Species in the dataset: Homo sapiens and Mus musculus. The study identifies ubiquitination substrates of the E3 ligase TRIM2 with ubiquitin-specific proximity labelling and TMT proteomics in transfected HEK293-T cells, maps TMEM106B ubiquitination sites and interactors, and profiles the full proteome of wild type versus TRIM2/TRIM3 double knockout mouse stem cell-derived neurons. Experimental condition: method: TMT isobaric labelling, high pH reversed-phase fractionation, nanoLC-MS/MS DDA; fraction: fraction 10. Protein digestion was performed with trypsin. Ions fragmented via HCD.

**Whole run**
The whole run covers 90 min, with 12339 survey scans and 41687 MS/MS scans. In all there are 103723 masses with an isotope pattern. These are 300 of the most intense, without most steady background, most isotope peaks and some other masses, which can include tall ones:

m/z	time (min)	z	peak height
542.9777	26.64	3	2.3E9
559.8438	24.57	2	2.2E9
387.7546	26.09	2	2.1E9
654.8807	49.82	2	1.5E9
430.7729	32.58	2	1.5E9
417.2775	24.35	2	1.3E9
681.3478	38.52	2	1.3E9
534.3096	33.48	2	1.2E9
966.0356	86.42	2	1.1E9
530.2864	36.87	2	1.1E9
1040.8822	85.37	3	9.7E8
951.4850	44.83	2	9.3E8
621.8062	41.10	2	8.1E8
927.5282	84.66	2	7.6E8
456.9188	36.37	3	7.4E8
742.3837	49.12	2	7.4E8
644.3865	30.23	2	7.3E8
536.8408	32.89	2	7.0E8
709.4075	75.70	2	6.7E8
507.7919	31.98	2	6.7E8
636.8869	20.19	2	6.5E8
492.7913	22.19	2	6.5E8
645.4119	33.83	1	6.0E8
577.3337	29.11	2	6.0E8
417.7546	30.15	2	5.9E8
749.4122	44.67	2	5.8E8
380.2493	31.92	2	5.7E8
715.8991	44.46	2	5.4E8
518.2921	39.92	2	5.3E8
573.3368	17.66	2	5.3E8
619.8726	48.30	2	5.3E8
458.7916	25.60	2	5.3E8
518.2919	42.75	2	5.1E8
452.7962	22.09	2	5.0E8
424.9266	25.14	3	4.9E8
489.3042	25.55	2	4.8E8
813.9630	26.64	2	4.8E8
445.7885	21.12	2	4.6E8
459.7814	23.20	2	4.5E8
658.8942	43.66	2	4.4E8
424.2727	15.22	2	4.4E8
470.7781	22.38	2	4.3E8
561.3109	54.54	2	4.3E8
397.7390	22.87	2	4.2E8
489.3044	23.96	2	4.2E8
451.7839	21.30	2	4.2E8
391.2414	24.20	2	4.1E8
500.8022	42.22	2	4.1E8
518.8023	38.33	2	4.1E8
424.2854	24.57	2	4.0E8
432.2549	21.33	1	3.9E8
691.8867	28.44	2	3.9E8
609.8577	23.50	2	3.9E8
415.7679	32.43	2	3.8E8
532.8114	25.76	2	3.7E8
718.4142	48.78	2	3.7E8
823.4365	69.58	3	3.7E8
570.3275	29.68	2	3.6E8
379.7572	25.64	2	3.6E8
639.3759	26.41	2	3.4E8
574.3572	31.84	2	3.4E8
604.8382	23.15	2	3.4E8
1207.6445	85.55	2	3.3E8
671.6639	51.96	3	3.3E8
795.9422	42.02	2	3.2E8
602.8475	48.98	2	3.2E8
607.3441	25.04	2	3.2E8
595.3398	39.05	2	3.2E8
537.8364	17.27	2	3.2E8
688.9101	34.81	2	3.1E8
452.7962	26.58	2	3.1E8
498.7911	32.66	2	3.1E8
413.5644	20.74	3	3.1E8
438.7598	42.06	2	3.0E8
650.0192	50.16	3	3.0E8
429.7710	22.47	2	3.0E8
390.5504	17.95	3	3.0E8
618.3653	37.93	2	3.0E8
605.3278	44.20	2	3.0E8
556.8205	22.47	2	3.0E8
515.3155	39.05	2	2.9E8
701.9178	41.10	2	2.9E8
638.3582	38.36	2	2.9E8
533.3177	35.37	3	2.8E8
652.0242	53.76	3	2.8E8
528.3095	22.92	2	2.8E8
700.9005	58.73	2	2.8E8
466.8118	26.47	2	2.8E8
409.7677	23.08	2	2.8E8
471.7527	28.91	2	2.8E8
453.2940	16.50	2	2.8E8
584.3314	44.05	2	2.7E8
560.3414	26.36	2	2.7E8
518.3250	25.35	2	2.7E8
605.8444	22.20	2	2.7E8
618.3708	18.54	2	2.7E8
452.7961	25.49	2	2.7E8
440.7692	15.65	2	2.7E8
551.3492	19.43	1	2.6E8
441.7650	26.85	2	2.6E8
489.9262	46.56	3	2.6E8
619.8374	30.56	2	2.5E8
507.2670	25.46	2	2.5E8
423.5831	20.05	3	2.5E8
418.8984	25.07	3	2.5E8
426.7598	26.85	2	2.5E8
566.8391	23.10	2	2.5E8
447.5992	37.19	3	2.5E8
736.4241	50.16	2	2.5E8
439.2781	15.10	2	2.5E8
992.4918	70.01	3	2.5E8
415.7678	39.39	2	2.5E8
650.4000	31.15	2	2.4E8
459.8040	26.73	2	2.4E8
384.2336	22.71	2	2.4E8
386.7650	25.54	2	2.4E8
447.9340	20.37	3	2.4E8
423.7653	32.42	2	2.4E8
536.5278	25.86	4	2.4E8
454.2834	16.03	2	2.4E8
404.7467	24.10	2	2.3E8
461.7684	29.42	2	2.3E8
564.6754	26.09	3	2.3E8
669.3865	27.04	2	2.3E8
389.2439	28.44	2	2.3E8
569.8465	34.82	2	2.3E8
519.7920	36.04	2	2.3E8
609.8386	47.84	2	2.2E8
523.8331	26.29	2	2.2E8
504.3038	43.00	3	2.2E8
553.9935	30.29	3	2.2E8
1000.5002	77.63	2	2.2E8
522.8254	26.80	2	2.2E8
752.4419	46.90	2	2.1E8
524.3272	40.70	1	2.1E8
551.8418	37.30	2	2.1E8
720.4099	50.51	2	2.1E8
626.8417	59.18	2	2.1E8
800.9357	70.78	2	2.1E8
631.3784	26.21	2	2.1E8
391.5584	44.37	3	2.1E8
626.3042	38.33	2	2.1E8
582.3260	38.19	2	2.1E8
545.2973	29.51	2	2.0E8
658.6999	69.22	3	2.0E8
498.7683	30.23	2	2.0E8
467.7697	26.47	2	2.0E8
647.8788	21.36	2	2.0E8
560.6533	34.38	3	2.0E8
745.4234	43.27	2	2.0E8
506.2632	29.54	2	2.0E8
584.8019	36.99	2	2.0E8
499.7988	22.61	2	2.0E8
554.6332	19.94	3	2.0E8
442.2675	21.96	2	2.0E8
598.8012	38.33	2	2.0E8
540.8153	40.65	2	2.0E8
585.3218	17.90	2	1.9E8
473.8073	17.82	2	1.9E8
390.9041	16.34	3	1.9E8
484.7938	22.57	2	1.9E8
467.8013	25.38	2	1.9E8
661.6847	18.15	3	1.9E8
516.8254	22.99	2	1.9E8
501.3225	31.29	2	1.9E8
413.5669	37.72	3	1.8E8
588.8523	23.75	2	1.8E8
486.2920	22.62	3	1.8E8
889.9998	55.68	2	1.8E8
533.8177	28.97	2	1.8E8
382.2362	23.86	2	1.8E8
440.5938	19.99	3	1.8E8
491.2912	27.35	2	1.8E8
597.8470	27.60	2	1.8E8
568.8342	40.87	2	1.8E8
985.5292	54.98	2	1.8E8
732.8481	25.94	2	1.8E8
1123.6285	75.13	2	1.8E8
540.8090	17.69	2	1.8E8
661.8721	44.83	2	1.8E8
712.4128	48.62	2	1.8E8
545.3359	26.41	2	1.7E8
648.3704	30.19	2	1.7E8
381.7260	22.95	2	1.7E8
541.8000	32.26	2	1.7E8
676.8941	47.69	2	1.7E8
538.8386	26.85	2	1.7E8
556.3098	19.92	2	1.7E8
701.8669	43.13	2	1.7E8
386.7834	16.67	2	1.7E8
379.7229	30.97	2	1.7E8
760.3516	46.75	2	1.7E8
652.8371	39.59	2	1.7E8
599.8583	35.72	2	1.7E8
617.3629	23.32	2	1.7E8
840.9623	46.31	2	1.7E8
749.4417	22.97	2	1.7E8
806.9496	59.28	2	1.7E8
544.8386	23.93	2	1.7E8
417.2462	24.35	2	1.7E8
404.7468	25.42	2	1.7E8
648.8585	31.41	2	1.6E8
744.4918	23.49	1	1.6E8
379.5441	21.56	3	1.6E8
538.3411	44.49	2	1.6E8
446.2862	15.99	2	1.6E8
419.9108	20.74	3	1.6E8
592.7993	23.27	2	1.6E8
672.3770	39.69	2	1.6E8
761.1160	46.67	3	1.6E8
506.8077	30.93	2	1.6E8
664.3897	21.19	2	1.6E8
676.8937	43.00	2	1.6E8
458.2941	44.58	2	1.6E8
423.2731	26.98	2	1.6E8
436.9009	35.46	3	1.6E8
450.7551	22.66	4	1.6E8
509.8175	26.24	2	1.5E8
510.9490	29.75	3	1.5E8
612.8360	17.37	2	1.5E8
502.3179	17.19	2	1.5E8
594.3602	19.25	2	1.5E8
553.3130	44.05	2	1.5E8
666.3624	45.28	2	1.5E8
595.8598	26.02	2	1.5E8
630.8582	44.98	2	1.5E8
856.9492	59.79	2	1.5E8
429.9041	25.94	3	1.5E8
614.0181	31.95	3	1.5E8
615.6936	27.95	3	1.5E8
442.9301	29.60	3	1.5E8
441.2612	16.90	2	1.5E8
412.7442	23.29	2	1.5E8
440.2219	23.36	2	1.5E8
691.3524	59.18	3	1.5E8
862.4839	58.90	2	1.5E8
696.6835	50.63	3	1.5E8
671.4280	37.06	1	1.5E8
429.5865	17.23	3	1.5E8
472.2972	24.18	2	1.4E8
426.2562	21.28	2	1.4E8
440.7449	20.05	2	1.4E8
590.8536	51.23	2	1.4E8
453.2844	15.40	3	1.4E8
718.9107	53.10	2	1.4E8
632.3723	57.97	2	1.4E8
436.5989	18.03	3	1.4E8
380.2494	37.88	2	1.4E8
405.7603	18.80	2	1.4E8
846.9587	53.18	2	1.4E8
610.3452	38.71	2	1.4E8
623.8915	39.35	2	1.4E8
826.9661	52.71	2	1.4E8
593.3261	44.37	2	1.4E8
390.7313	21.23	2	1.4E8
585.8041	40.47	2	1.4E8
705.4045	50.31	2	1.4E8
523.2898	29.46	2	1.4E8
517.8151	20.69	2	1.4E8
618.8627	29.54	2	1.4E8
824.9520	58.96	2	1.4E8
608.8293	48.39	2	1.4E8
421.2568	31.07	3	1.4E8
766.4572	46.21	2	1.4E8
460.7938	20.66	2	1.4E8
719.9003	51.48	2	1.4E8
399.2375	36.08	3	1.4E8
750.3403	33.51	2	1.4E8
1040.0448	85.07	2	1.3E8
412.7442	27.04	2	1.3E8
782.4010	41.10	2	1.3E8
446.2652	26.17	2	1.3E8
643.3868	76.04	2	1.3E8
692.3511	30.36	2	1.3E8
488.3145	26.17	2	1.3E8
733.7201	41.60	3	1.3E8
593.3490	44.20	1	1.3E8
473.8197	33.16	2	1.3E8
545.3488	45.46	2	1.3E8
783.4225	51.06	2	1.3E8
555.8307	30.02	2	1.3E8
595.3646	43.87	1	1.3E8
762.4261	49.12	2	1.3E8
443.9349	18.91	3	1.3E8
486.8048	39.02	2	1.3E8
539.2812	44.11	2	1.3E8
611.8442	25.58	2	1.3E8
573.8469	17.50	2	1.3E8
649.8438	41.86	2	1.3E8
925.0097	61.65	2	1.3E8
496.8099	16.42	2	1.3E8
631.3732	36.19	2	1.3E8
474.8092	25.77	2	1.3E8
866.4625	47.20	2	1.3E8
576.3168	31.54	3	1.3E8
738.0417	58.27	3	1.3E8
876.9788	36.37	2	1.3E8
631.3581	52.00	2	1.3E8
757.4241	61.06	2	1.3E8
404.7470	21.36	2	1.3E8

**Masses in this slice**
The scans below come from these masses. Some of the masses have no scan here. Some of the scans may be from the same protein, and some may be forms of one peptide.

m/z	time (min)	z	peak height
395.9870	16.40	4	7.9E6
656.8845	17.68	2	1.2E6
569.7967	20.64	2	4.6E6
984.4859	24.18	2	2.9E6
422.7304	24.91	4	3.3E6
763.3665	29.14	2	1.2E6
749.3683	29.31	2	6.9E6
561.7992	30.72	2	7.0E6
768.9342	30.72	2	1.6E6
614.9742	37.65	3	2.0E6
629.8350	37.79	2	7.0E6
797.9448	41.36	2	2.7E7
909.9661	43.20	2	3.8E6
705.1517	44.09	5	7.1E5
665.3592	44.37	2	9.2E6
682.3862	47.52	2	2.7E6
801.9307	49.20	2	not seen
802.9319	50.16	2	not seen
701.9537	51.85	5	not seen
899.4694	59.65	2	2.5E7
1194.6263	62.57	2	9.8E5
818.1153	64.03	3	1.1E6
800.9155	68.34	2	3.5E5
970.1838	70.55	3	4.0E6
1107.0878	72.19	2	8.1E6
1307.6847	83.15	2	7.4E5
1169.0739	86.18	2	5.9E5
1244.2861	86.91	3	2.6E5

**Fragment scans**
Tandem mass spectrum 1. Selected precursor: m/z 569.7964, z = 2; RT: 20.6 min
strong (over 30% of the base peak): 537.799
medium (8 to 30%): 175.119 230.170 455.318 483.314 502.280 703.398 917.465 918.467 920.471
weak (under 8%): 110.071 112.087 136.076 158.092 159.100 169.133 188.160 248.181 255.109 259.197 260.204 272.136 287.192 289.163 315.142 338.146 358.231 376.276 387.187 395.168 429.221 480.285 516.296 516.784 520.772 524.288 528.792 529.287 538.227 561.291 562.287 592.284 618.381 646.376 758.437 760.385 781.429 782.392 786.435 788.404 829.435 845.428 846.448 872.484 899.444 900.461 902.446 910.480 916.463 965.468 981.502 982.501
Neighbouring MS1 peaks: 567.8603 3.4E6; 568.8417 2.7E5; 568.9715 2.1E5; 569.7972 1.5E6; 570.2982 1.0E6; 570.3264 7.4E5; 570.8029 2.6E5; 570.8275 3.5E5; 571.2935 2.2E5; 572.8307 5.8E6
Identified fragments:
175.12  y1 +R
289.16  y2 +N
287.19  b1 +(+229.16)-G
483.31  b3 +PV
646.38  b4 +Y
703.40  b5 +G
158.09  y1-NH3
272.14  y2-NH3
429.22  y4-CH4SO
592.28  y5-CH4SO
788.40  y7-CH4SO
786.44  b6-CH4SO
259.20  a1
455.32  a3
618.38  a4
537.80  prec-CH4SO^2+
112.09  R-NH3 immonium
136.08  Y immonium
230.17  intact tag
First choice: (+229.16)-GPVYGM(+15.99)NR
Chance of being right: 99%
Not ruled out: none
Protein: E3 SUMO-protein ligase RanBP2 (Ranbp2, Q9ERU9)

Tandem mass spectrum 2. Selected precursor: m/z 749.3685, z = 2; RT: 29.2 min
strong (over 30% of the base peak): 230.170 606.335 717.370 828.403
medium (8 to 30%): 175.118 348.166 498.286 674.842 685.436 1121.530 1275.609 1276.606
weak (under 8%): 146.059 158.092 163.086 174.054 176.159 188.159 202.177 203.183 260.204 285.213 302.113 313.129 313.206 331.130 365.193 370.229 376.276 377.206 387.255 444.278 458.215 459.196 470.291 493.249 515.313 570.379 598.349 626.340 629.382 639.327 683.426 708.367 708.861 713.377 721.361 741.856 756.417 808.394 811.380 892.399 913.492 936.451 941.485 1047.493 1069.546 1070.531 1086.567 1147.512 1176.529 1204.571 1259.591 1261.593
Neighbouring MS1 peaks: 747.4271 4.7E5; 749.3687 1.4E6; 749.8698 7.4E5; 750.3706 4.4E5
Identified fragments:
175.12  y1 +R
365.19  y2 +W(+3.99)
493.25  y3 +Q
606.34  y4 +I
721.36  y5 +D
808.39  y6 +S
936.45  y7 +Q
1121.53  y9 +GQ
377.21  b1 +(+229.16)-M(+15.99)
892.40  b6
158.09  y1-NH3
348.17  y2-NH3
1047.49  y8-NH3
370.23  b2-CH4SO
498.29  b3-CH4SO
626.34  b4-CH4SO
713.38  b5-CH4SO
828.40  b6-CH4SO
941.49  b7-CH4SO
1069.55  b8-CH4SO
717.37  prec-CH4SO^2+
230.17  intact tag
First choice: (+229.16)-M(+15.99)GQQSDIQW(+3.99)R
Chance of being right: 90%
Not ruled out: none
Protein: E3 SUMO-protein ligase RanBP2 (Ranbp2, Q9ERU9)

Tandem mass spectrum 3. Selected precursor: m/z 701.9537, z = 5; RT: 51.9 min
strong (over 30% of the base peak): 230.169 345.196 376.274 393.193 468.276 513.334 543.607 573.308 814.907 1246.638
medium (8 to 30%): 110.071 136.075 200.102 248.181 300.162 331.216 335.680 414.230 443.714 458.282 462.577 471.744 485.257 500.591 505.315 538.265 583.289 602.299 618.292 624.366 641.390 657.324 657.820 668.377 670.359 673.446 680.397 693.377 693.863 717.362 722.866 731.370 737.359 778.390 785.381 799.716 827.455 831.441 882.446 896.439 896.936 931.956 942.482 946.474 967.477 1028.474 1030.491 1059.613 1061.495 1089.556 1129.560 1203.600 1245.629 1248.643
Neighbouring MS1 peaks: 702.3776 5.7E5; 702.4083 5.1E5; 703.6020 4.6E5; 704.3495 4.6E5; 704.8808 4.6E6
Identified fragments:
376.27  y1 +K(+229.16)
513.33  y2 +H
641.39  y3 +Q
827.46  y5 +GE
414.23  y5^2+
942.48  y6 +N(+0.98)
471.74  y6^2+
1089.56  y7 +F
1203.60  y8 +N
602.30  y8^2+
722.87  y10^2+ +LQ
331.22  b1 +(+229.16)-T
468.28  b2 +H
300.16  b3^2+ +M
670.36  b4 +A
335.68  b4^2+
785.38  b5 +D
393.19  b5^2+
1028.47  b7 +EN
462.58  b8^3+ +K(+229.16)
500.59  b9^3+ +N
814.91  b10^2+ +E
543.61  b10^3+
896.44  b11^2+ +Y
931.96  b12^2+ +A
967.48  b13^2+ +A
624.37  y3-NH3
657.32  y9-H2O^2+
657.82  y9-NH3^2+
778.39  y11-NH3^2+
200.10  int(AQ)
110.07  H immonium
136.08  Y immonium
230.17  intact tag
896.94  b11^2+ 13C
First choice: (+229.16)-THMADENK(+229.16)NEYAAQLQNFN(+0.98)GEQHK(+229.16)
Chance of being right: 99%
Not ruled out: none
Protein: Formin-binding protein 1-like (Fnbp1l, Q8K012)

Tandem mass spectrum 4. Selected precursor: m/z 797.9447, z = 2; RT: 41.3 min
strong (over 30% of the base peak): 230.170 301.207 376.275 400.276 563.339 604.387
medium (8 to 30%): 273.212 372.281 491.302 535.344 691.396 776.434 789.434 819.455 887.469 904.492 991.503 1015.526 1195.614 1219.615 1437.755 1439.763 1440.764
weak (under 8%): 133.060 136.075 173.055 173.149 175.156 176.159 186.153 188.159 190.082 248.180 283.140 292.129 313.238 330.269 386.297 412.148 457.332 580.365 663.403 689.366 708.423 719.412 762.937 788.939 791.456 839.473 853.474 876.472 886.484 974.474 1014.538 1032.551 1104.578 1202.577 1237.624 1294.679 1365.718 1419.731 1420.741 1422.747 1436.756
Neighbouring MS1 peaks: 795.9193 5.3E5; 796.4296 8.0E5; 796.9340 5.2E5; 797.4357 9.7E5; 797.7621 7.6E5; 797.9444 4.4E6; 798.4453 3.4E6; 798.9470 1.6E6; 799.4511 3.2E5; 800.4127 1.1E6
Identified fragments:
376.28  y1 +K(+229.16)
491.30  y2 +D
604.39  y3 +I
1294.68  y10
301.21  b1 +(+229.16)-A
991.50  b8
1104.58  b9 +I
1219.62  b10 +D
974.47  b8-NH3
1202.58  b10-NH3
273.21  a1
386.30  a2
788.94  prec-H2O^2+
789.43  prec-NH3^2+
230.17  intact tag
First choice: (+229.16)-AIGMSNTSIDK(+229.16)
Chance of being right: 40%
Not ruled out: none
Protein: Glucosylceramide transporter ABCA12 (Abca12, E9Q876), if the peptide is right

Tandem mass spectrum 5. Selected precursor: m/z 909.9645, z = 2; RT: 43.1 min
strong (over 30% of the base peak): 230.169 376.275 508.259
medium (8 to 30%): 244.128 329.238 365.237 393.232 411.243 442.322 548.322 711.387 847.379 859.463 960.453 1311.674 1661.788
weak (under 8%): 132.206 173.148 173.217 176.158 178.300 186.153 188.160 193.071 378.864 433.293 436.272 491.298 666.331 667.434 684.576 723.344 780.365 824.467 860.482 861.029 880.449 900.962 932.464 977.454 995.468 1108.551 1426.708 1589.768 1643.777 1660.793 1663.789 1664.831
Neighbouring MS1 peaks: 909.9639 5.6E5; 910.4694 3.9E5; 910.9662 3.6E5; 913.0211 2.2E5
Identified fragments:
376.28  y1 +K(+229.16)
491.30  y2 +D
548.32  y3 +G
711.39  y4 +Y
824.47  y5 +I
1311.67  y11
1426.71  y12 +N(+0.98)
393.23  b1 +(+229.16)-Y
508.26  b2 +N(+0.98)
666.33  b4 +GT
723.34  b5 +G
780.37  b6 +G
995.47  b8 +QS
1108.55  b9 +I
977.45  b8-H2O
365.24  a1
900.96  prec-H2O^2+
230.17  intact tag
First choice: (+229.16)-YN(+0.98)GTGGQSIYGDK(+229.16)
Chance of being right: 99%
Not ruled out: none
Protein: E3 SUMO-protein ligase RanBP2 (Ranbp2, Q9ERU9)

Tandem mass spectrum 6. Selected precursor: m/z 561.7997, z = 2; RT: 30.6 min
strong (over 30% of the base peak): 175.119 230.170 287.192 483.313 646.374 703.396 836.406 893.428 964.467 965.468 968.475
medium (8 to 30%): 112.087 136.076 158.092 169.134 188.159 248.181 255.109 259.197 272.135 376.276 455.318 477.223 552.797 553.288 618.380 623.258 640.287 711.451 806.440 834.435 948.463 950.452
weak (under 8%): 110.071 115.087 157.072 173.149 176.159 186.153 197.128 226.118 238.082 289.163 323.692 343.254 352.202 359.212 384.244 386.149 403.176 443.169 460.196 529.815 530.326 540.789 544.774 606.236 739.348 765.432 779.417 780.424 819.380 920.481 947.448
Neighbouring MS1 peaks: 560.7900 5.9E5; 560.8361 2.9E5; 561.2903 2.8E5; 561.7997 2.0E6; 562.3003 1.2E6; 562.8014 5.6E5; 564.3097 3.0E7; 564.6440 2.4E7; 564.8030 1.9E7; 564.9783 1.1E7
Against scan 1, this peptide measures about 15.99 Da lighter. Shared peaks include that scan's b1, b3, b4, b5, y1 and y2.
Identified fragments:
175.12  y1 +R
289.16  y2 +N
477.22  y4 +GM
640.29  y5 +Y
739.35  y6 +V
836.41  y7 +P
287.19  b1 +(+229.16)-G
384.24  b2 +P
483.31  b3 +V
646.37  b4 +Y
703.40  b5 +G
834.44  b6 +M
158.09  y1-NH3
272.14  y2-NH3
403.18  y3-NH3
460.20  y4-NH3
623.26  y5-NH3
819.38  y7-NH3
259.20  a1
455.32  a3
618.38  a4
806.44  a6
552.80  prec-H2O^2+
553.29  prec-NH3^2+
169.13  int(PV-CO)
197.13  int(PV)
112.09  R-NH3 immonium
136.08  Y immonium
230.17  intact tag
First choice: (+229.16)-GPVYGMNR
Chance of being right: 99%
Not ruled out: none
Protein: E3 SUMO-protein ligase RanBP2 (Ranbp2, Q9ERU9)

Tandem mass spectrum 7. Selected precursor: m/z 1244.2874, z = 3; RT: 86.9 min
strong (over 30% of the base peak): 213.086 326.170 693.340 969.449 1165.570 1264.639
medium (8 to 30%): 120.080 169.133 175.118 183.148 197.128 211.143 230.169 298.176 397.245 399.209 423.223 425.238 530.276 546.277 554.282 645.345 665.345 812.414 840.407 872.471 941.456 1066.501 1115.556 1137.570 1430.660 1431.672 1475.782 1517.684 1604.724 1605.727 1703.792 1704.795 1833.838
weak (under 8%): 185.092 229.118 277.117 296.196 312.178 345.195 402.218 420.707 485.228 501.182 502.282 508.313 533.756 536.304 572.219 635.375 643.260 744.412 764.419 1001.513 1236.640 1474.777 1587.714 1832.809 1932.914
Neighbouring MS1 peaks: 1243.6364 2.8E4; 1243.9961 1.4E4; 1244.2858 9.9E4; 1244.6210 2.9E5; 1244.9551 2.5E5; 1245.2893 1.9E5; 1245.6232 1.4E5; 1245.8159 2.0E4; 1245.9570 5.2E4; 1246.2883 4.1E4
Identified fragments:
175.12  y1 +R
312.18  y2 +H
399.21  y3 +S
546.28  y4 +F
645.35  y5 +V
744.41  y6 +V
872.47  y7 +Q
1001.51  y8 +E
1115.56  y9 +N
1430.66  y12 +GEE
1517.68  y13 +S
1604.72  y14 +S
1703.79  y15 +V
345.20  b1 +(+229.16)-D
402.22  b2 +G
530.28  b3 +Q
693.34  b4 +Y
840.41  b5 +F
969.45  b6 +E
1066.50  b7 +P
1165.57  b8 +V
1264.64  b9 +V
1474.78  b11 +PL
502.28  a3
665.35  a4
812.41  a5
941.46  a6
1137.57  a8
1236.64  a9
169.13  int(PV-CO)
183.15  int(PL-CO)
185.09  int(PD-CO)
197.13  int(PV)
211.14  int(PL)
213.09  int(PD)
229.12  int(DL)
277.12  int(FE)
296.20  int(PVV)
326.17  int(EPV)
423.22  int(PLPD)
425.24  int(EPVV)
536.30  int(PLPDL)
554.28  int(PDLVE)
635.38  int(PLPDLV)
120.08  F immonium
230.17  intact tag
1431.67  y12 13C
1605.73  y14 13C
1704.80  y15 13C
First choice: (+229.16)-DGQYFEPVVPLPDLVEVSSGEENEQVVFSHR
Chance of being right: 99%
Not ruled out: none
Protein: E3 SUMO-protein ligase RanBP2 (Ranbp2, Q9ERU9) (or a close relative)

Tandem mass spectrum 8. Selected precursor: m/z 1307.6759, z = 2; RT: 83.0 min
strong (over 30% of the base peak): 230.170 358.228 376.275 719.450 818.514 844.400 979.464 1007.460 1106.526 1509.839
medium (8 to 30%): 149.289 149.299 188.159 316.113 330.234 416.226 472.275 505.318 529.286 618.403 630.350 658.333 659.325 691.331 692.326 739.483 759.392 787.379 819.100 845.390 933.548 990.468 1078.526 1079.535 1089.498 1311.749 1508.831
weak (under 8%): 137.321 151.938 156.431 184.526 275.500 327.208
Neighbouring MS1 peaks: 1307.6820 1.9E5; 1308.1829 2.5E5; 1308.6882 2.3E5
Identified fragments:
376.28  y1 +K(+229.16)
505.32  y2 +E
618.40  y3 +L
719.45  y4 +T
818.51  y5 +V
933.55  y6 +D
1508.83  y11
358.23  b1 +(+229.16)-Q
472.28  b2 +N
529.29  b3 +G
658.33  b4 +E
787.38  b5 +E
844.40  b6 +G
1007.46  b7 +Y
1106.53  b8 +V
1089.50  b8-NH3
330.23  a1
979.46  a7
316.11  int(GEE)
691.33  int(PTTYID)
230.17  intact tag
First choice: (+229.16)-QNGEEGYVPTTYIDVTLEK(+229.16)
Chance of being right: 90%
Not ruled out: none
Protein: Formin-binding protein 1-like (Fnbp1l, Q8K012)

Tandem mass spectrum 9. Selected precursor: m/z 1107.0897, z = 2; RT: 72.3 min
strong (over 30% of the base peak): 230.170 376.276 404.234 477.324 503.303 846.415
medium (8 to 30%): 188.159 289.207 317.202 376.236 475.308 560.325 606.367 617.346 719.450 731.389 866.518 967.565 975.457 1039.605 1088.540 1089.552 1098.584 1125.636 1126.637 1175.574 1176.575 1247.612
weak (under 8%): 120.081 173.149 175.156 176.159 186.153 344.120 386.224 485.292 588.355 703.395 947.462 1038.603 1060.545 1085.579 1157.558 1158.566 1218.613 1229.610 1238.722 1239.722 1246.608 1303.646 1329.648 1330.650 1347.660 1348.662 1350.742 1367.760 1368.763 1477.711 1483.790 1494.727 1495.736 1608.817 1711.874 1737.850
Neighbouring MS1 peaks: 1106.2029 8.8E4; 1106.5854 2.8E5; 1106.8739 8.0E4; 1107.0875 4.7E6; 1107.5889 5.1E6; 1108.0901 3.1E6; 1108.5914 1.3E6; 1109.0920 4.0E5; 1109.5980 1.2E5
Identified fragments:
376.28  y1 +K(+229.16)
477.32  y2 +T
606.37  y3 +E
719.45  y4 +L
866.52  y5 +F
967.57  y6 +T
1038.60  y7 +A
1125.64  y8 +S
1238.72  y9 +L
1367.76  y10 +E
317.20  b1 +(+229.16)-S
404.23  b2 +S
503.30  b3 +V
560.33  b4 +G
617.35  b5 +G
731.39  b6 +N
846.42  b7 +D
975.46  b8 +E
1088.54  b9 +L
1175.57  b10 +S
1246.61  b11 +A
1347.66  b12 +T
1494.73  b13 +F
588.36  y3-H2O
1350.74  y10-NH3
386.22  b2-H2O
485.29  b3-H2O
1157.56  b10-H2O
1329.65  b12-H2O
1477.71  b13-NH3
289.21  a1
376.24  a2
475.31  a3
703.40  a6
947.46  a8
1060.55  a9
1218.61  a11
1098.58  prec-NH3^2+
344.12  int(GGND)
120.08  F immonium
230.17  intact tag
1039.61  y7 13C
1089.55  b9 13C
1126.64  y8 13C
1158.57  b10-H2O 13C
1176.58  b10 13C
1239.72  y9 13C
1247.61  b11 13C
1330.65  b12-H2O 13C
1348.66  b12 13C
1368.76  y10 13C
1495.74  b13 13C
First choice: (+229.16)-SSVGGNDELSATFLETK(+229.16)
Chance of being right: 99%
Not ruled out: none
Protein: E3 SUMO-protein ligase RanBP2 (Ranbp2, Q9ERU9)

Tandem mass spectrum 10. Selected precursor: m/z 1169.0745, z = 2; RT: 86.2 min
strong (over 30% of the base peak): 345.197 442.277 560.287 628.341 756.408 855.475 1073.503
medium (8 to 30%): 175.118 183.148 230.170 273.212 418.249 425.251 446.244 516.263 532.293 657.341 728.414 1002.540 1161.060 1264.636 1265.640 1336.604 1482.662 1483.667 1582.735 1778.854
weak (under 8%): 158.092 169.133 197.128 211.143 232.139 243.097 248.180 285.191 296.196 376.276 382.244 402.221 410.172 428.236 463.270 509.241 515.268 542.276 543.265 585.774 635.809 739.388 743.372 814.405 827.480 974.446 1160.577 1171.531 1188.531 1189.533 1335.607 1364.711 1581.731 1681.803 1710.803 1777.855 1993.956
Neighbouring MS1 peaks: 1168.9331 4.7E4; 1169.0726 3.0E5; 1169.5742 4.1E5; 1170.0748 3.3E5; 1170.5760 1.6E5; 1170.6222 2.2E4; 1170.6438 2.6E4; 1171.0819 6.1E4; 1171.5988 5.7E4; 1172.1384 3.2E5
Identified fragments:
175.12  y1 +R
232.14  y2 +G
442.28  y4 +PL
628.34  y6 +GE
743.37  y7 +D
814.41  y8 +A
1073.50  y10 +VC(+57.02)
1188.53  y11 +D
1335.61  y12 +F
1482.66  y13 +F
1581.73  y14 +V
1777.86  y16 +PV
345.20  b1 +(+229.16)-D
446.24  b2 +T
560.29  b3 +N
657.34  b4 +P
756.41  b5 +V
855.48  b6 +V
1002.54  b7 +F
1264.64  b9 +FD
158.09  y1-NH3
425.25  y4-NH3
428.24  b2-H2O
542.28  b3-H2O
543.27  b3-NH3
739.39  b5-NH3
418.25  a2
532.29  a3
728.41  a5
827.48  a6
169.13  int(PV-CO)
183.15  int(PL-CO)
197.13  int(PV)
211.14  int(PL)
296.20  int(PVV)
410.17  int(FFD)
509.24  int(VFFD)
230.17  intact tag
1189.53  y11 13C
1265.64  b9 13C
1336.60  y12 13C
First choice: (+229.16)-DTNPVVFFDVC(+57.02)ADGEPLGR
Chance of being right: 99%
Not ruled out: none
Protein: E3 SUMO-protein ligase RanBP2 (Ranbp2, Q9ERU9)

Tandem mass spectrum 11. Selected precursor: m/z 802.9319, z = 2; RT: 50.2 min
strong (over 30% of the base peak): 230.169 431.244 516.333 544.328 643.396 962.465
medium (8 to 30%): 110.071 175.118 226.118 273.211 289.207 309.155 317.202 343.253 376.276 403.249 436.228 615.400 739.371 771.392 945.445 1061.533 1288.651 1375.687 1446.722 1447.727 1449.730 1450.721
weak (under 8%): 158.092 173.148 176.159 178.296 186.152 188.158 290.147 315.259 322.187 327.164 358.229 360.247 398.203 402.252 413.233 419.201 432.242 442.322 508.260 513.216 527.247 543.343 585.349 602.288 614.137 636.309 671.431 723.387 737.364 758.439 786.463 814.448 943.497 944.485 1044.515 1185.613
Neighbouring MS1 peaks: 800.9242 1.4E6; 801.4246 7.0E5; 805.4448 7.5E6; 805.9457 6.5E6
Identified fragments:
175.12  y1 +R
322.19  y2 +F
436.23  y3 +N
636.31  y5 +AE
962.47  y8 +PQT
1061.53  y9 +V
1288.65  y11 +NI
317.20  b1 +(+229.16)-S
431.24  b2 +N
544.33  b3 +I
643.40  b4 +V
158.09  y1-NH3
419.20  y3-NH3
945.45  y8-NH3
1044.52  y9-NH3
413.23  b2-H2O
289.21  a1
403.25  a2
516.33  a3
615.40  a4
226.12  int(PQ)
309.16  int(PQT-H2O)
327.16  int(PQT)
398.20  int(PQTA)
527.25  int(PQTAE)
230.17  intact tag
First choice: (+229.16)-SNIVPQTAENFR
Chance of being right: 99%
Not ruled out: none
Protein: E3 SUMO-protein ligase RanBP2 (Ranbp2, Q9ERU9)

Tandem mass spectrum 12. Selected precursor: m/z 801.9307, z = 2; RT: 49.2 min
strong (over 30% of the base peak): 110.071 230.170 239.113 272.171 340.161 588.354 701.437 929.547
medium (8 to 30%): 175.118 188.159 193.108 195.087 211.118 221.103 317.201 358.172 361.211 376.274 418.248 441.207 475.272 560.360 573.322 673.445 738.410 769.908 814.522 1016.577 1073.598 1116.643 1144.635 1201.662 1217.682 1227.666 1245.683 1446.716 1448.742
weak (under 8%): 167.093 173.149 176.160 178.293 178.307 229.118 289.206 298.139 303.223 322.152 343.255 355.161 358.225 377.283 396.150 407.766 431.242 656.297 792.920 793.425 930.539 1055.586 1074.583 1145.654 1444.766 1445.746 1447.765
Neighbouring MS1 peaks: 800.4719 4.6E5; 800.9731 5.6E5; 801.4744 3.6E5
Identified fragments:
358.17  y3 +HTT
317.20  b1 +(+229.16)-S
418.25  b2 +T
475.27  b3 +G
588.35  b4 +L
701.44  b5 +I
814.52  b6 +L
929.55  b7 +D
1016.58  b8 +S
1073.60  b9 +G
1144.64  b10 +A
1245.68  b11 +T
340.16  y3-H2O
441.21  y4-H2O
656.30  y7-H2O
1055.59  b9-H2O
1227.67  b11-H2O
289.21  a1
560.36  a4
673.45  a5
1116.64  a10
1217.68  a11
792.92  prec-H2O^2+
211.12  int(TH-CO)
221.10  int(TH-H2O)
229.12  int(LD)
239.11  int(TH)
110.07  H immonium
230.17  intact tag
793.43  prec-H2O^2+ 13C
First choice: (+229.16)-STGLILDSGATHTT
Chance of being right: 99%
Not ruled out: none
Protein: Actin-like protein 6A (Actl6a, Q9Z2N8)

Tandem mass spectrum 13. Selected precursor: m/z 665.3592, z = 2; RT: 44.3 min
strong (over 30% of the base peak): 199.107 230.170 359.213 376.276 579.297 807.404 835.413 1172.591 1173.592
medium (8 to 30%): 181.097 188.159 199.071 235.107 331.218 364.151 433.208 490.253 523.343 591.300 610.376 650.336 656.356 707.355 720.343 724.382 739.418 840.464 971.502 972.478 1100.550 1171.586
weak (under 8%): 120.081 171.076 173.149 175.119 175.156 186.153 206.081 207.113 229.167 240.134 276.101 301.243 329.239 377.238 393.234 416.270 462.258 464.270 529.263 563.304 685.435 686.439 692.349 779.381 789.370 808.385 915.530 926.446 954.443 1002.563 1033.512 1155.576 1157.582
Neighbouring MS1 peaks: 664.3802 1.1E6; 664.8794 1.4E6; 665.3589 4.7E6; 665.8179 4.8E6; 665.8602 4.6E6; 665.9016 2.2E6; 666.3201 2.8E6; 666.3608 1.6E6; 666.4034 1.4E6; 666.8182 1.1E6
Identified fragments:
376.28  y1 +K(+229.16)
523.34  y2 +F
610.38  y3 +S
739.42  y4 +E
840.46  y5 +T
971.50  y6 +M
359.21  b1 +(+229.16)-E
490.25  b2 +M
591.30  b3 +T
720.34  b4 +E
954.44  b6 +SF
789.37  b5-H2O
331.22  a1
462.26  a2
563.30  a3
692.35  a4
926.45  a6
656.36  prec-H2O^2+
364.15  int(ESF)
120.08  F immonium
230.17  intact tag
First choice: (+229.16)-EMTESFK(+229.16)
Chance of being right: 99%
Not ruled out: none
Protein: E3 SUMO-protein ligase RanBP2 (Ranbp2, Q9ERU9)

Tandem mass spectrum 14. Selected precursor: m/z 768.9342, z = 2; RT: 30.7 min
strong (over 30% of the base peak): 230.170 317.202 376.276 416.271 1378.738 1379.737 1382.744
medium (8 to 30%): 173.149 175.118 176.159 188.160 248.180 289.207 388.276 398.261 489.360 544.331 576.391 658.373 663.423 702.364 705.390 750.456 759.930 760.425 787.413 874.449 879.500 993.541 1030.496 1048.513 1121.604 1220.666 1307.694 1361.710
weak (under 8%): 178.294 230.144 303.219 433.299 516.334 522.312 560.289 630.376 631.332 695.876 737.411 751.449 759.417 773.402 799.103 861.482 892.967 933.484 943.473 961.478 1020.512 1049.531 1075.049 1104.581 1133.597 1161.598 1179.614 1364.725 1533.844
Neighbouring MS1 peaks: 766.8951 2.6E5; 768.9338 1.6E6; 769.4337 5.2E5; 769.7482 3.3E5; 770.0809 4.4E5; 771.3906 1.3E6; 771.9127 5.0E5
Identified fragments:
376.28  y1 +K(+229.16)
489.36  y2 +L
576.39  y3 +S
663.42  y4 +S
750.46  y5 +S
879.50  y6 +E
993.54  y7 +N
1121.60  y8 +Q
1220.67  y9 +V
317.20  b1 +(+229.16)-S
416.27  b2 +V
544.33  b3 +Q
658.37  b4 +N
787.41  b5 +E
874.45  b6 +S
961.48  b7 +S
1048.51  b8 +S
1161.60  b9 +L
861.48  y6-H2O
1104.58  y8-NH3
398.26  b2-H2O
943.47  b7-H2O
1030.50  b8-H2O
289.21  a1
388.28  a2
516.33  a3
630.38  a4
759.42  a5
933.48  a7
1020.51  a8
1133.60  a9
759.93  prec-H2O^2+
760.43  prec-NH3^2+
230.17  intact tag
First choice: (+229.16)-SVQNESSSLK(+229.16)
Chance of being right: 99%
Not ruled out: none
Protein: E3 SUMO-protein ligase RanBP2 (Ranbp2, Q9ERU9)

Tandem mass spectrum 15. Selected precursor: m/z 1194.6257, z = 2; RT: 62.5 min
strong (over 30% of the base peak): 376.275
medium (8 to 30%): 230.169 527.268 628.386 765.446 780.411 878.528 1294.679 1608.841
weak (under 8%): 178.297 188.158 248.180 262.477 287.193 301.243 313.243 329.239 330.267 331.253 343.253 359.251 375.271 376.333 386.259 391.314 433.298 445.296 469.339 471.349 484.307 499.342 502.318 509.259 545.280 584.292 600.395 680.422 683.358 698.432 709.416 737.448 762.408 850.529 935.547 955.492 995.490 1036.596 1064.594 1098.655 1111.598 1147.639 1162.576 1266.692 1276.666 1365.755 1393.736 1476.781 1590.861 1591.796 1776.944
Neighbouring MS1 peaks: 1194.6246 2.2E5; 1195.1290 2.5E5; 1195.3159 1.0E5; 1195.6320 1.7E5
Identified fragments:
376.28  y1 +K(+229.16)
527.27  y2 +C(+47.98)
584.29  y3 +G
683.36  y4 +V
780.41  y5 +P
995.49  y7 +TN
329.24  b1 +(+229.16)-V
386.26  b2 +G
499.34  b3 +I
628.39  b4 +E
765.45  b5 +H
878.53  b6 +I
935.55  b7 +G
1064.59  b8 +E
1294.68  b10 +TE
1393.74  b11 +V
1608.84  b13 +TN
359.25  y1-NH3
509.26  y2-H2O
1147.64  b9-H2O
1276.67  b10-H2O
1476.78  b12-H2O
1591.80  b13-NH3
301.24  a1
471.35  a3
600.40  a4
737.45  a5
850.53  a6
1036.60  a8
1266.69  a10
1365.76  a11
230.17  intact tag
First choice: (+229.16)-VGIEHIGETEVTNPVGC(+47.98)K(+229.16)
Chance of being right: 90%
Not ruled out: none
Protein: E3 SUMO-protein ligase RanBP2 (Ranbp2, Q9ERU9)

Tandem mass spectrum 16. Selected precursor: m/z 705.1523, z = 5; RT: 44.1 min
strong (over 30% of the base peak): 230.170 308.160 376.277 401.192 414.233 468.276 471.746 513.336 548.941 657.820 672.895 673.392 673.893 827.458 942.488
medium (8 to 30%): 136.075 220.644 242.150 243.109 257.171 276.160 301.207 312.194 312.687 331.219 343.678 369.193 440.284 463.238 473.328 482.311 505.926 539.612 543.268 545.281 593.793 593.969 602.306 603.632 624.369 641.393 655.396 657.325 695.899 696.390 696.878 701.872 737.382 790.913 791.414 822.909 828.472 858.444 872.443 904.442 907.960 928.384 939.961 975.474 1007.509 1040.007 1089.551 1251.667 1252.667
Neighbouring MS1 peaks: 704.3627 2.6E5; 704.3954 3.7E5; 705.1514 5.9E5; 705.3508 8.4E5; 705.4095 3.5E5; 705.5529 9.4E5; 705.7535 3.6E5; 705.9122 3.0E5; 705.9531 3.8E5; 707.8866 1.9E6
Relative to scan 3, this peptide measures about 15.99 Da heavier. The peaks in common include that scan's y2, y3, y5, y5^2+, y6, y6^2+, y7 and y8^2+. Shifted by that mass, divided by the ion's charge: scan 3's b3^2+ to 308.16, b4^2+ to 343.68, b5^2+ to 401.19, b9^3+ to 505.93, b10^2+ to 822.91.
Identified fragments:
376.28  y1 +K(+229.16)
513.34  y2 +H
257.17  y2^2+
641.39  y3 +Q
827.46  y5 +GE
414.23  y5^2+
942.49  y6 +N(+0.98)
471.75  y6^2+
1089.55  y7 +F
545.28  y7^2+
602.31  y8^2+ +N
331.22  b1 +(+229.16)-T
468.28  b2 +H
308.16  b3^2+ +M(+15.99)
343.68  b4^2+ +A
401.19  b5^2+ +D
505.93  b9^3+
822.91  b10^2+ +E
548.94  b10^3+
904.44  b11^2+ +Y
939.96  b12^2+ +A
975.47  b13^2+ +A
624.37  y3-NH3
312.69  y3-NH3^2+
463.24  y6-NH3^2+
593.79  y8-NH3^2+
657.33  y9-H2O^2+
657.82  y9-NH3^2+
737.38  b5-CH4SO
440.28  a2
242.15  int(QL)
243.11  int(QN)
136.08  Y immonium
230.17  intact tag
First choice: (+229.16)-THM(+15.99)ADENK(+229.16)NEYAAQLQNFN(+0.98)GEQHK(+229.16)
Chance of being right: 99%
Not ruled out: none
Protein: Formin-binding protein 1-like (Fnbp1l, Q8K012)

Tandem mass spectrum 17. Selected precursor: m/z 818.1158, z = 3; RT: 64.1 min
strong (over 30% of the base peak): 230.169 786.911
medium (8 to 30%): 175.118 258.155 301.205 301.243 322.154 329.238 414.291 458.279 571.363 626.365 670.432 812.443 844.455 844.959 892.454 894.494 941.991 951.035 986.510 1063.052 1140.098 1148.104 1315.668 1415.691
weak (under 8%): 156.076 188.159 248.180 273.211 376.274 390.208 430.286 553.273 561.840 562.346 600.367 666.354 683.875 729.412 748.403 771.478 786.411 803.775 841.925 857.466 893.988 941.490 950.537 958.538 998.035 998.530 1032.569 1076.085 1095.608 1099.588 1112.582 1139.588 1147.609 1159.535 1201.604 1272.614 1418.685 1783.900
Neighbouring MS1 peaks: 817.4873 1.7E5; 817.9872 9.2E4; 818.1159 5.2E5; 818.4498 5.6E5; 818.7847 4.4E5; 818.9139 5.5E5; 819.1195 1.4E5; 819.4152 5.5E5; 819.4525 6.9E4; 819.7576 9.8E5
Identified fragments:
175.12  y1 +R
390.21  y3 +SQ
553.27  y4 +Y
666.35  y5 +L
561.84  y7^2+ +K(+229.16)V
626.37  y8^2+ +E
683.88  y9^2+ +D
748.40  y10^2+ +E
941.49  y14^2+
998.04  y15^2+ +L
329.24  b1 +(+229.16)-V
458.28  b2 +E
571.36  b3 +L
670.43  b4 +V
771.48  b5 +T
1201.60  b9
844.46  b11^2+ +EK(+229.16)
893.99  b12^2+ +V
950.54  b13^2+ +L
301.24  a1
430.29  a2
812.44  prec-NH3^3+
230.17  intact tag
562.35  y7^2+ 13C
844.96  b11^2+ 13C
894.49  b12^2+ 13C
941.99  y14^2+ 13C
951.04  b13^2+ 13C
998.53  y15^2+ 13C
First choice: (+229.16)-VELVTGEEDEK(+229.16)VLYSQR
Chance of being right: 99%
Not ruled out: none
Protein: E3 SUMO-protein ligase RanBP2 (Ranbp2, Q9ERU9)

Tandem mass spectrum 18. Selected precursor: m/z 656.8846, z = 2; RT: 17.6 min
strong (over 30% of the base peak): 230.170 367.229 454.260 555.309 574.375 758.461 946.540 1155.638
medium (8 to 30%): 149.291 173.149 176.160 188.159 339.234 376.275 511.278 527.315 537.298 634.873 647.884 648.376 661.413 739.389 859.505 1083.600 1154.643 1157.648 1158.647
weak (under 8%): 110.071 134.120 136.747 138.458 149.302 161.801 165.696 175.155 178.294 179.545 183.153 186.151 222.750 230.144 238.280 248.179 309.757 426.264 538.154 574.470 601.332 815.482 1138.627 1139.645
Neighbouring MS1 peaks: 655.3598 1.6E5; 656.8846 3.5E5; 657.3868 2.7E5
Identified fragments:
376.28  y1 +K(+229.16)
574.38  y3 +PT
661.41  y4 +S
758.46  y5 +P
859.51  y6 +T
946.54  y7 +S
367.23  b1 +(+229.16)-H
454.26  b2 +S
555.31  b3 +T
739.39  b5 +PS
537.30  b3-H2O
339.23  a1
426.26  a2
527.32  a3
647.88  prec-H2O^2+
648.38  prec-NH3^2+
110.07  H immonium
230.17  intact tag
First choice: (+229.16)-HSTPSPTK(+229.16)
Chance of being right: 99%
Not ruled out: none
Protein: E3 SUMO-protein ligase RanBP2 (Ranbp2, Q9ERU9) (or a close relative)

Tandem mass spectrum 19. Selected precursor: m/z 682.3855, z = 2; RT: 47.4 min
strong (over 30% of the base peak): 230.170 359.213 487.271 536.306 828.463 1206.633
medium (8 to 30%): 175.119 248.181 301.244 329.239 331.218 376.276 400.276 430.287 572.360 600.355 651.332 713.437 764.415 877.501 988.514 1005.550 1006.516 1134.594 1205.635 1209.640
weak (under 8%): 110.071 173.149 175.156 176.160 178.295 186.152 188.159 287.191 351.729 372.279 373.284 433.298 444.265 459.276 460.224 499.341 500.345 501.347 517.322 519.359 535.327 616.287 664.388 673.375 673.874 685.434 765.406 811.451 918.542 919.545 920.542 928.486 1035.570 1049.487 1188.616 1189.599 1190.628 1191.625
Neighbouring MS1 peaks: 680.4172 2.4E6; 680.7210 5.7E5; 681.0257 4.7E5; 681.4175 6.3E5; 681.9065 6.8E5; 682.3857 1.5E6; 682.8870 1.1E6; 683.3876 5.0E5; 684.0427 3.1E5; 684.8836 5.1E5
Identified fragments:
376.28  y1 +K(+229.16)
536.31  y2 +C(+57.02)
651.33  y3 +D
764.42  y4 +L
877.50  y5 +L
1005.55  y6 +Q
359.21  b1 +(+229.16)-E
487.27  b2 +Q
600.36  b3 +L
713.44  b4 +L
828.46  b5 +D
331.22  a1
459.28  a2
572.36  a3
673.38  prec-H2O^2+
673.87  prec-NH3^2+
230.17  intact tag
First choice: (+229.16)-EQLLDC(+57.02)K(+229.16)
Chance of being right: 99%
Not ruled out: none
Protein: E3 SUMO-protein ligase RanBP2 (Ranbp2, Q9ERU9) (or a close relative)

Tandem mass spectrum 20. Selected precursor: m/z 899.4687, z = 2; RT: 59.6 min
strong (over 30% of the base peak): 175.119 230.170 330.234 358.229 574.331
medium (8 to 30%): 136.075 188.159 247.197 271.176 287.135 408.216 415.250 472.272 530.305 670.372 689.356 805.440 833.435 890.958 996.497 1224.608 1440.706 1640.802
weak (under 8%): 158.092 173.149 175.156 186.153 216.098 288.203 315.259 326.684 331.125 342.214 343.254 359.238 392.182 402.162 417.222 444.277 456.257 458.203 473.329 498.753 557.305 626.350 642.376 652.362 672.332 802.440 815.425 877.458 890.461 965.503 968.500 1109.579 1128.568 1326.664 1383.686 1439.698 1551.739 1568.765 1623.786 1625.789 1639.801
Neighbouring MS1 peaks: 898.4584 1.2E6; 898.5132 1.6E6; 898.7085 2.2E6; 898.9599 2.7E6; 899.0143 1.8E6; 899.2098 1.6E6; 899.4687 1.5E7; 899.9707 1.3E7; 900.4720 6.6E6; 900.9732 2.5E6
Identified fragments:
175.12  y1 +R
288.20  y2 +L
359.24  y3 +A
574.33  y5 +TN
689.36  y6 +D
802.44  y7 +I
965.50  y8 +Y
1128.57  y9 +Y
1326.66  y11 +PT
1383.69  y12 +G
1440.71  y13 +G
358.23  b1 +(+229.16)-Q
415.25  b2 +G
472.27  b3 +G
670.37  b5 +PT
833.44  b6 +Y
996.50  b7 +Y
1109.58  b8 +I
1224.61  b9 +D
1439.70  b11 +TN
158.09  y1-NH3
271.18  y2-NH3
342.21  y3-NH3
456.26  y4-NH3
557.31  y5-NH3
672.33  y6-NH3
652.36  b5-H2O
815.43  b6-H2O
330.23  a1
444.28  a3
642.38  a5
805.44  a6
968.50  a7
890.46  prec-H2O^2+
890.96  prec-NH3^2+
216.10  int(TN)
287.14  int(TNA)
331.13  int(DTN)
392.18  int(YID)
402.16  int(DTNA)
136.08  Y immonium
230.17  intact tag
First choice: (+229.16)-QGGPTYYIDTNALR
Chance of being right: 99%
Not ruled out: none
Protein: Actin-like protein 6A (Actl6a, Q9Z2N8)

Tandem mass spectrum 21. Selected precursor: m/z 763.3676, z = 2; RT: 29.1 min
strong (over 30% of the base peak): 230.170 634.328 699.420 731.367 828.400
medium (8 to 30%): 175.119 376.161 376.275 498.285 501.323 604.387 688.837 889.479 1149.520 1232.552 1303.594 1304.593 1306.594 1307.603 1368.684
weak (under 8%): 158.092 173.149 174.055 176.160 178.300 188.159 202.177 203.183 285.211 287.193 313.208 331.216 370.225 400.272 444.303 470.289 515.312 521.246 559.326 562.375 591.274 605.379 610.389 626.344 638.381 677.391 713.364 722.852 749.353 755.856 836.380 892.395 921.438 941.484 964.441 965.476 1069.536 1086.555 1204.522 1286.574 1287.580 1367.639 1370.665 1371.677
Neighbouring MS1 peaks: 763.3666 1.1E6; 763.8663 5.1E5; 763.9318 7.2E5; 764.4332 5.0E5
Compared with scan 2, this peptide measures about 28.00 Da heavier. The peaks in common include scan 2's b6 and y1. Moved by the same mass: that scan's y3 to 521.25, y4 to 634.33, y5 to 749.35, y6 to 836.38, y7 to 964.44.
Identified fragments:
175.12  y1 +R
521.25  y3 +QW(+31.99)
634.33  y4 +I
749.35  y5 +D
836.38  y6 +S
964.44  y7 +Q
1149.52  y9 +GQ
892.40  b6
158.09  y1-NH3
376.16  y2-NH3
370.23  b2-CH4SO
498.29  b3-CH4SO
626.34  b4-CH4SO
828.40  b6-CH4SO
941.48  b7-CH4SO
1069.54  b8-CH4SO
731.37  prec-CH4SO^2+
230.17  intact tag
First choice: (+229.16)-M(+15.99)GQQSDIQW(+31.99)R
Chance of being right: 90%
Not ruled out: none
Protein: E3 SUMO-protein ligase RanBP2 (Ranbp2, Q9ERU9)

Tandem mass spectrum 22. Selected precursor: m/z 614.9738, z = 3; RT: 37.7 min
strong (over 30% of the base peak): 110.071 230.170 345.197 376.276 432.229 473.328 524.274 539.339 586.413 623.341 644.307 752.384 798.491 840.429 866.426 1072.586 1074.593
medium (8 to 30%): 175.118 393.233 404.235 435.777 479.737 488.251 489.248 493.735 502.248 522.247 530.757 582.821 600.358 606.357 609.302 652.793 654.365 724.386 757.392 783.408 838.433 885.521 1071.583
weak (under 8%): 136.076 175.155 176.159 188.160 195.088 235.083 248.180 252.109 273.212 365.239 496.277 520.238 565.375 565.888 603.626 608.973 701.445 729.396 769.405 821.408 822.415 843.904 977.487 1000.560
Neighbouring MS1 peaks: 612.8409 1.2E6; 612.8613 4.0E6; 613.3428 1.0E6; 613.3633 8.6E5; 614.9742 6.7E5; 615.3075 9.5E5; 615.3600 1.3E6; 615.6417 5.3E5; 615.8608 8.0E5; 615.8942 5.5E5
Identified fragments:
376.28  y1 +K(+229.16)
539.34  y2 +Y
654.37  y3 +D
783.41  y4 +E
840.43  y5 +G
977.49  y6 +H
489.25  y6^2+
393.23  b1 +(+229.16)-Y
524.27  b2 +M
623.34  b3 +V
752.38  b4 +E
866.43  b5 +N
502.25  b6^2+ +H
530.76  b7^2+ +G
652.79  b9^2+ +ED
822.42  y5-H2O
493.74  b6-NH3^2+
522.25  b7-NH3^2+
365.24  a1
496.28  a2
724.39  a4
838.43  a5
608.97  prec-H2O^3+
609.30  prec-NH3^3+
195.09  int(HG)
252.11  int(NH)
110.07  H immonium
136.08  Y immonium
230.17  intact tag
First choice: (+229.16)-YMVENHGEDYK(+229.16)
Chance of being right: 99%
Not ruled out: none
Protein: Nucleolar protein 16 (Nop16, Q9CPT5)

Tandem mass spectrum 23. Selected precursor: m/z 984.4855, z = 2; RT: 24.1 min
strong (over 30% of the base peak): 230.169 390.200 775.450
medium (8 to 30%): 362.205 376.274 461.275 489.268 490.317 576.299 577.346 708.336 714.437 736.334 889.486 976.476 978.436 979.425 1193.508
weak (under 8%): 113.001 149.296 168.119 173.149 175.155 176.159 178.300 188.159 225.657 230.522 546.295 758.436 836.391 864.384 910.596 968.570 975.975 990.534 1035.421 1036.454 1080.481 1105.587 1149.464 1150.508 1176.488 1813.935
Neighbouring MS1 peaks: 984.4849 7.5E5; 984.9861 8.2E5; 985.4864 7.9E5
Identified fragments:
376.27  y1 +K(+229.16)
490.32  y2 +N
577.35  y3 +S
775.45  y5 +PT
889.49  y6 +N
990.53  y7 +T
390.20  b1 +(+229.16)-C(+57.02)
489.27  b2 +V
576.30  b3 +S
736.33  b4 +C(+57.02)
864.38  b5 +Q
978.44  b6 +N
1193.51  b8 +TN
758.44  y5-NH3
1176.49  b8-NH3
362.21  a1
461.28  a2
708.34  a4
836.39  a5
975.98  prec-NH3^2+
230.17  intact tag
First choice: (+229.16)-C(+57.02)VSC(+57.02)QNTNPTSNK(+229.16)
Chance of being right: 99%
Not ruled out: none
Protein: E3 SUMO-protein ligase RanBP2 (Ranbp2, Q9ERU9)

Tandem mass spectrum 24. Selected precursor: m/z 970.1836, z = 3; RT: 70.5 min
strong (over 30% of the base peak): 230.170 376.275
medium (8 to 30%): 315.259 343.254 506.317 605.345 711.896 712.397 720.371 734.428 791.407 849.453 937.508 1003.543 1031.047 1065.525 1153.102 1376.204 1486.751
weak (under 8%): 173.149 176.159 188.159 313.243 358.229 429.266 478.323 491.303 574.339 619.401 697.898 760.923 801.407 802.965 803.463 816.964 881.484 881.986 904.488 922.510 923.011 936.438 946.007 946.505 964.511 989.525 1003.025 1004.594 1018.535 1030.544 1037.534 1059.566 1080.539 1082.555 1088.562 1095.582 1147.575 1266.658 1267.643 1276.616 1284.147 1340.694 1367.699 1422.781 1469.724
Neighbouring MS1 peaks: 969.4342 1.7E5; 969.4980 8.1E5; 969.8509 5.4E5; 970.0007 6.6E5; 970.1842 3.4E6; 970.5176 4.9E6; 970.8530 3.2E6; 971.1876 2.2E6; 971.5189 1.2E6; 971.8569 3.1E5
Identified fragments:
376.28  y1 +K(+229.16)
491.30  y2 +D
605.35  y3 +N
720.37  y4 +D
791.41  y5 +A
904.49  y6 +L
1018.54  y7 +N
1147.58  y8 +E
1276.62  y9 +E
1486.75  y11 +PL
922.51  y12^2+ +K(+229.16)
1030.54  y14^2+ +SE
343.25  b1 +(+229.16)-L
506.32  b2 +Y
619.40  b3 +L
734.43  b4 +D
849.45  b5 +D
1065.53  b7 +SE
1422.78  b8 +K(+229.16)
711.90  b8^2+
816.96  b10^2+ +PL
881.48  b11^2+ +E
946.01  b12^2+ +E
1003.03  b13^2+ +N
1059.57  b14^2+ +L
1469.72  y11-NH3
315.26  a1
478.32  a2
1037.53  a7
964.51  prec-NH3^3+
574.34  int(SEK(+229.16))
230.17  intact tag
712.40  b8^2+ 13C
881.99  b11^2+ 13C
923.01  y12^2+ 13C
946.51  b12^2+ 13C
1031.05  y14^2+ 13C
First choice: (+229.16)-LYLDDSEK(+229.16)PLEENLADNDK(+229.16)
Chance of being right: 99%
Not ruled out: none
Protein: E3 SUMO-protein ligase RanBP2 (Ranbp2, Q9ERU9)

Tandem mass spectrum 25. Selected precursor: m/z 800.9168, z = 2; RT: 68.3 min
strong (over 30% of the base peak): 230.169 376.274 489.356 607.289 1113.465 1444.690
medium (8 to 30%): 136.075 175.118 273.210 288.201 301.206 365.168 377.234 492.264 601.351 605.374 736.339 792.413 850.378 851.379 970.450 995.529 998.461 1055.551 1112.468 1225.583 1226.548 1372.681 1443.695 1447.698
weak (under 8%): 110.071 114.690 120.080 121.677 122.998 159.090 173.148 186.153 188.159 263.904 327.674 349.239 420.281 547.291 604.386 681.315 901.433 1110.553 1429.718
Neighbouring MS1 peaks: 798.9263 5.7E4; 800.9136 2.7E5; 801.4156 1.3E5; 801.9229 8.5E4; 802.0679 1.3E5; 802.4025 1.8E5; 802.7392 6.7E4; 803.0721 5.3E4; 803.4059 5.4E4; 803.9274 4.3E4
Identified fragments:
376.27  y1 +K(+229.16)
489.36  y2 +L
604.39  y3 +D
377.23  b1 +(+229.16)-F
492.26  b2 +D
607.29  b3 +D
736.34  b4 +E
850.38  b5 +N
1112.47  b7 +FD
349.24  a1
120.08  F immonium
230.17  intact tag
First choice: (+229.16)-FDDENFDLK(+229.16)
Chance of being right: 99%
Not ruled out: none
Protein: E3 SUMO-protein ligase RanBP2 (Ranbp2, Q9ERU9)

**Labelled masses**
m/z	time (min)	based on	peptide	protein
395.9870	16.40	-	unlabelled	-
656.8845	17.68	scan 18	(+229.16)-HSTPSPTK(+229.16)	Ranbp2 (or a close relative)
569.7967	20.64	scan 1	(+229.16)-GPVYGM(+15.99)NR	Ranbp2
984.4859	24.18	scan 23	(+229.16)-C(+57.02)VSC(+57.02)QNTNPTSNK(+229.16)	Ranbp2
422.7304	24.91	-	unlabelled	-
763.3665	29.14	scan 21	(+229.16)-M(+15.99)GQQSDIQW(+31.99)R	Ranbp2
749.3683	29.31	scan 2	(+229.16)-M(+15.99)GQQSDIQW(+3.99)R	Ranbp2
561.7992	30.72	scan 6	(+229.16)-GPVYGMNR	Ranbp2
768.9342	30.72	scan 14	(+229.16)-SVQNESSSLK(+229.16)	Ranbp2
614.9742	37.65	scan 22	(+229.16)-YMVENHGEDYK(+229.16)	Nop16
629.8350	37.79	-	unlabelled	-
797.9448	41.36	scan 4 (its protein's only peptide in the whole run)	(+229.16)-AIGMSNTSIDK(+229.16) (only a guess)	Abca12, if the peptide is right (rests on one peptide)
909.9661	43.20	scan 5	(+229.16)-YN(+0.98)GTGGQSIYGDK(+229.16)	Ranbp2
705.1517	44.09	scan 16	(+229.16)-THM(+15.99)ADENK(+229.16)NEYAAQLQNFN(+0.98)GEQHK(+229.16)	Fnbp1l
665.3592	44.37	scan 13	(+229.16)-EMTESFK(+229.16)	Ranbp2
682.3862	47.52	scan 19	(+229.16)-EQLLDC(+57.02)K(+229.16)	Ranbp2 (or a close relative)
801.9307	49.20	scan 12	(+229.16)-STGLILDSGATHTT	Actl6a
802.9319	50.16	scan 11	(+229.16)-SNIVPQTAENFR	Ranbp2
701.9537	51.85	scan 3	(+229.16)-THMADENK(+229.16)NEYAAQLQNFN(+0.98)GEQHK(+229.16)	Fnbp1l
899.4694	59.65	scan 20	(+229.16)-QGGPTYYIDTNALR	Actl6a
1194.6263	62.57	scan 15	(+229.16)-VGIEHIGETEVTNPVGC(+47.98)K(+229.16)	Ranbp2
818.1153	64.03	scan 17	(+229.16)-VELVTGEEDEK(+229.16)VLYSQR	Ranbp2
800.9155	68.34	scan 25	(+229.16)-FDDENFDLK(+229.16)	Ranbp2
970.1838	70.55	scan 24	(+229.16)-LYLDDSEK(+229.16)PLEENLADNDK(+229.16)	Ranbp2
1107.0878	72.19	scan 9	(+229.16)-SSVGGNDELSATFLETK(+229.16)	Ranbp2
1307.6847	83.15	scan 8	(+229.16)-QNGEEGYVPTTYIDVTLEK(+229.16)	Fnbp1l
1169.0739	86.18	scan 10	(+229.16)-DTNPVVFFDVC(+57.02)ADGEPLGR	Ranbp2
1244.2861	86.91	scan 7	(+229.16)-DGQYFEPVVPLPDLVEVSSGEENEQVVFSHR	Ranbp2 (or a close relative)

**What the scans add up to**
- Scans 1, 2, 5, 6, 7, 9, 10, 11, 13, 14, 15, 17, 18, 19, 21, 23, 24 and 25: 16 peptides of E3 SUMO-protein ligase RanBP2 (Ranbp2, Q9ERU9). These scans cover residues 136-142, 271-287, 301-310, 777-784, 900-907, 1366-1378, 1627-1636, 1860-1876, 2143-2173, 2525-2543, 2610-2627, 2857-2863, 2890-2908, 2915-2926 and 2959-2980 of its 3053 residues. 3 of the peptides could also come from a close relative.
- Scans 3, 8 and 16: 2 peptides of Formin-binding protein 1-like (Fnbp1l, Q8K012). These scans cover residues 179-202 and 582-600 of its 605 residues.
- Scans 12 and 20: 2 peptides of Actin-like protein 6A (Actl6a, Q9Z2N8). These scans cover residues 63-76 and 165-178 of its 429 residues.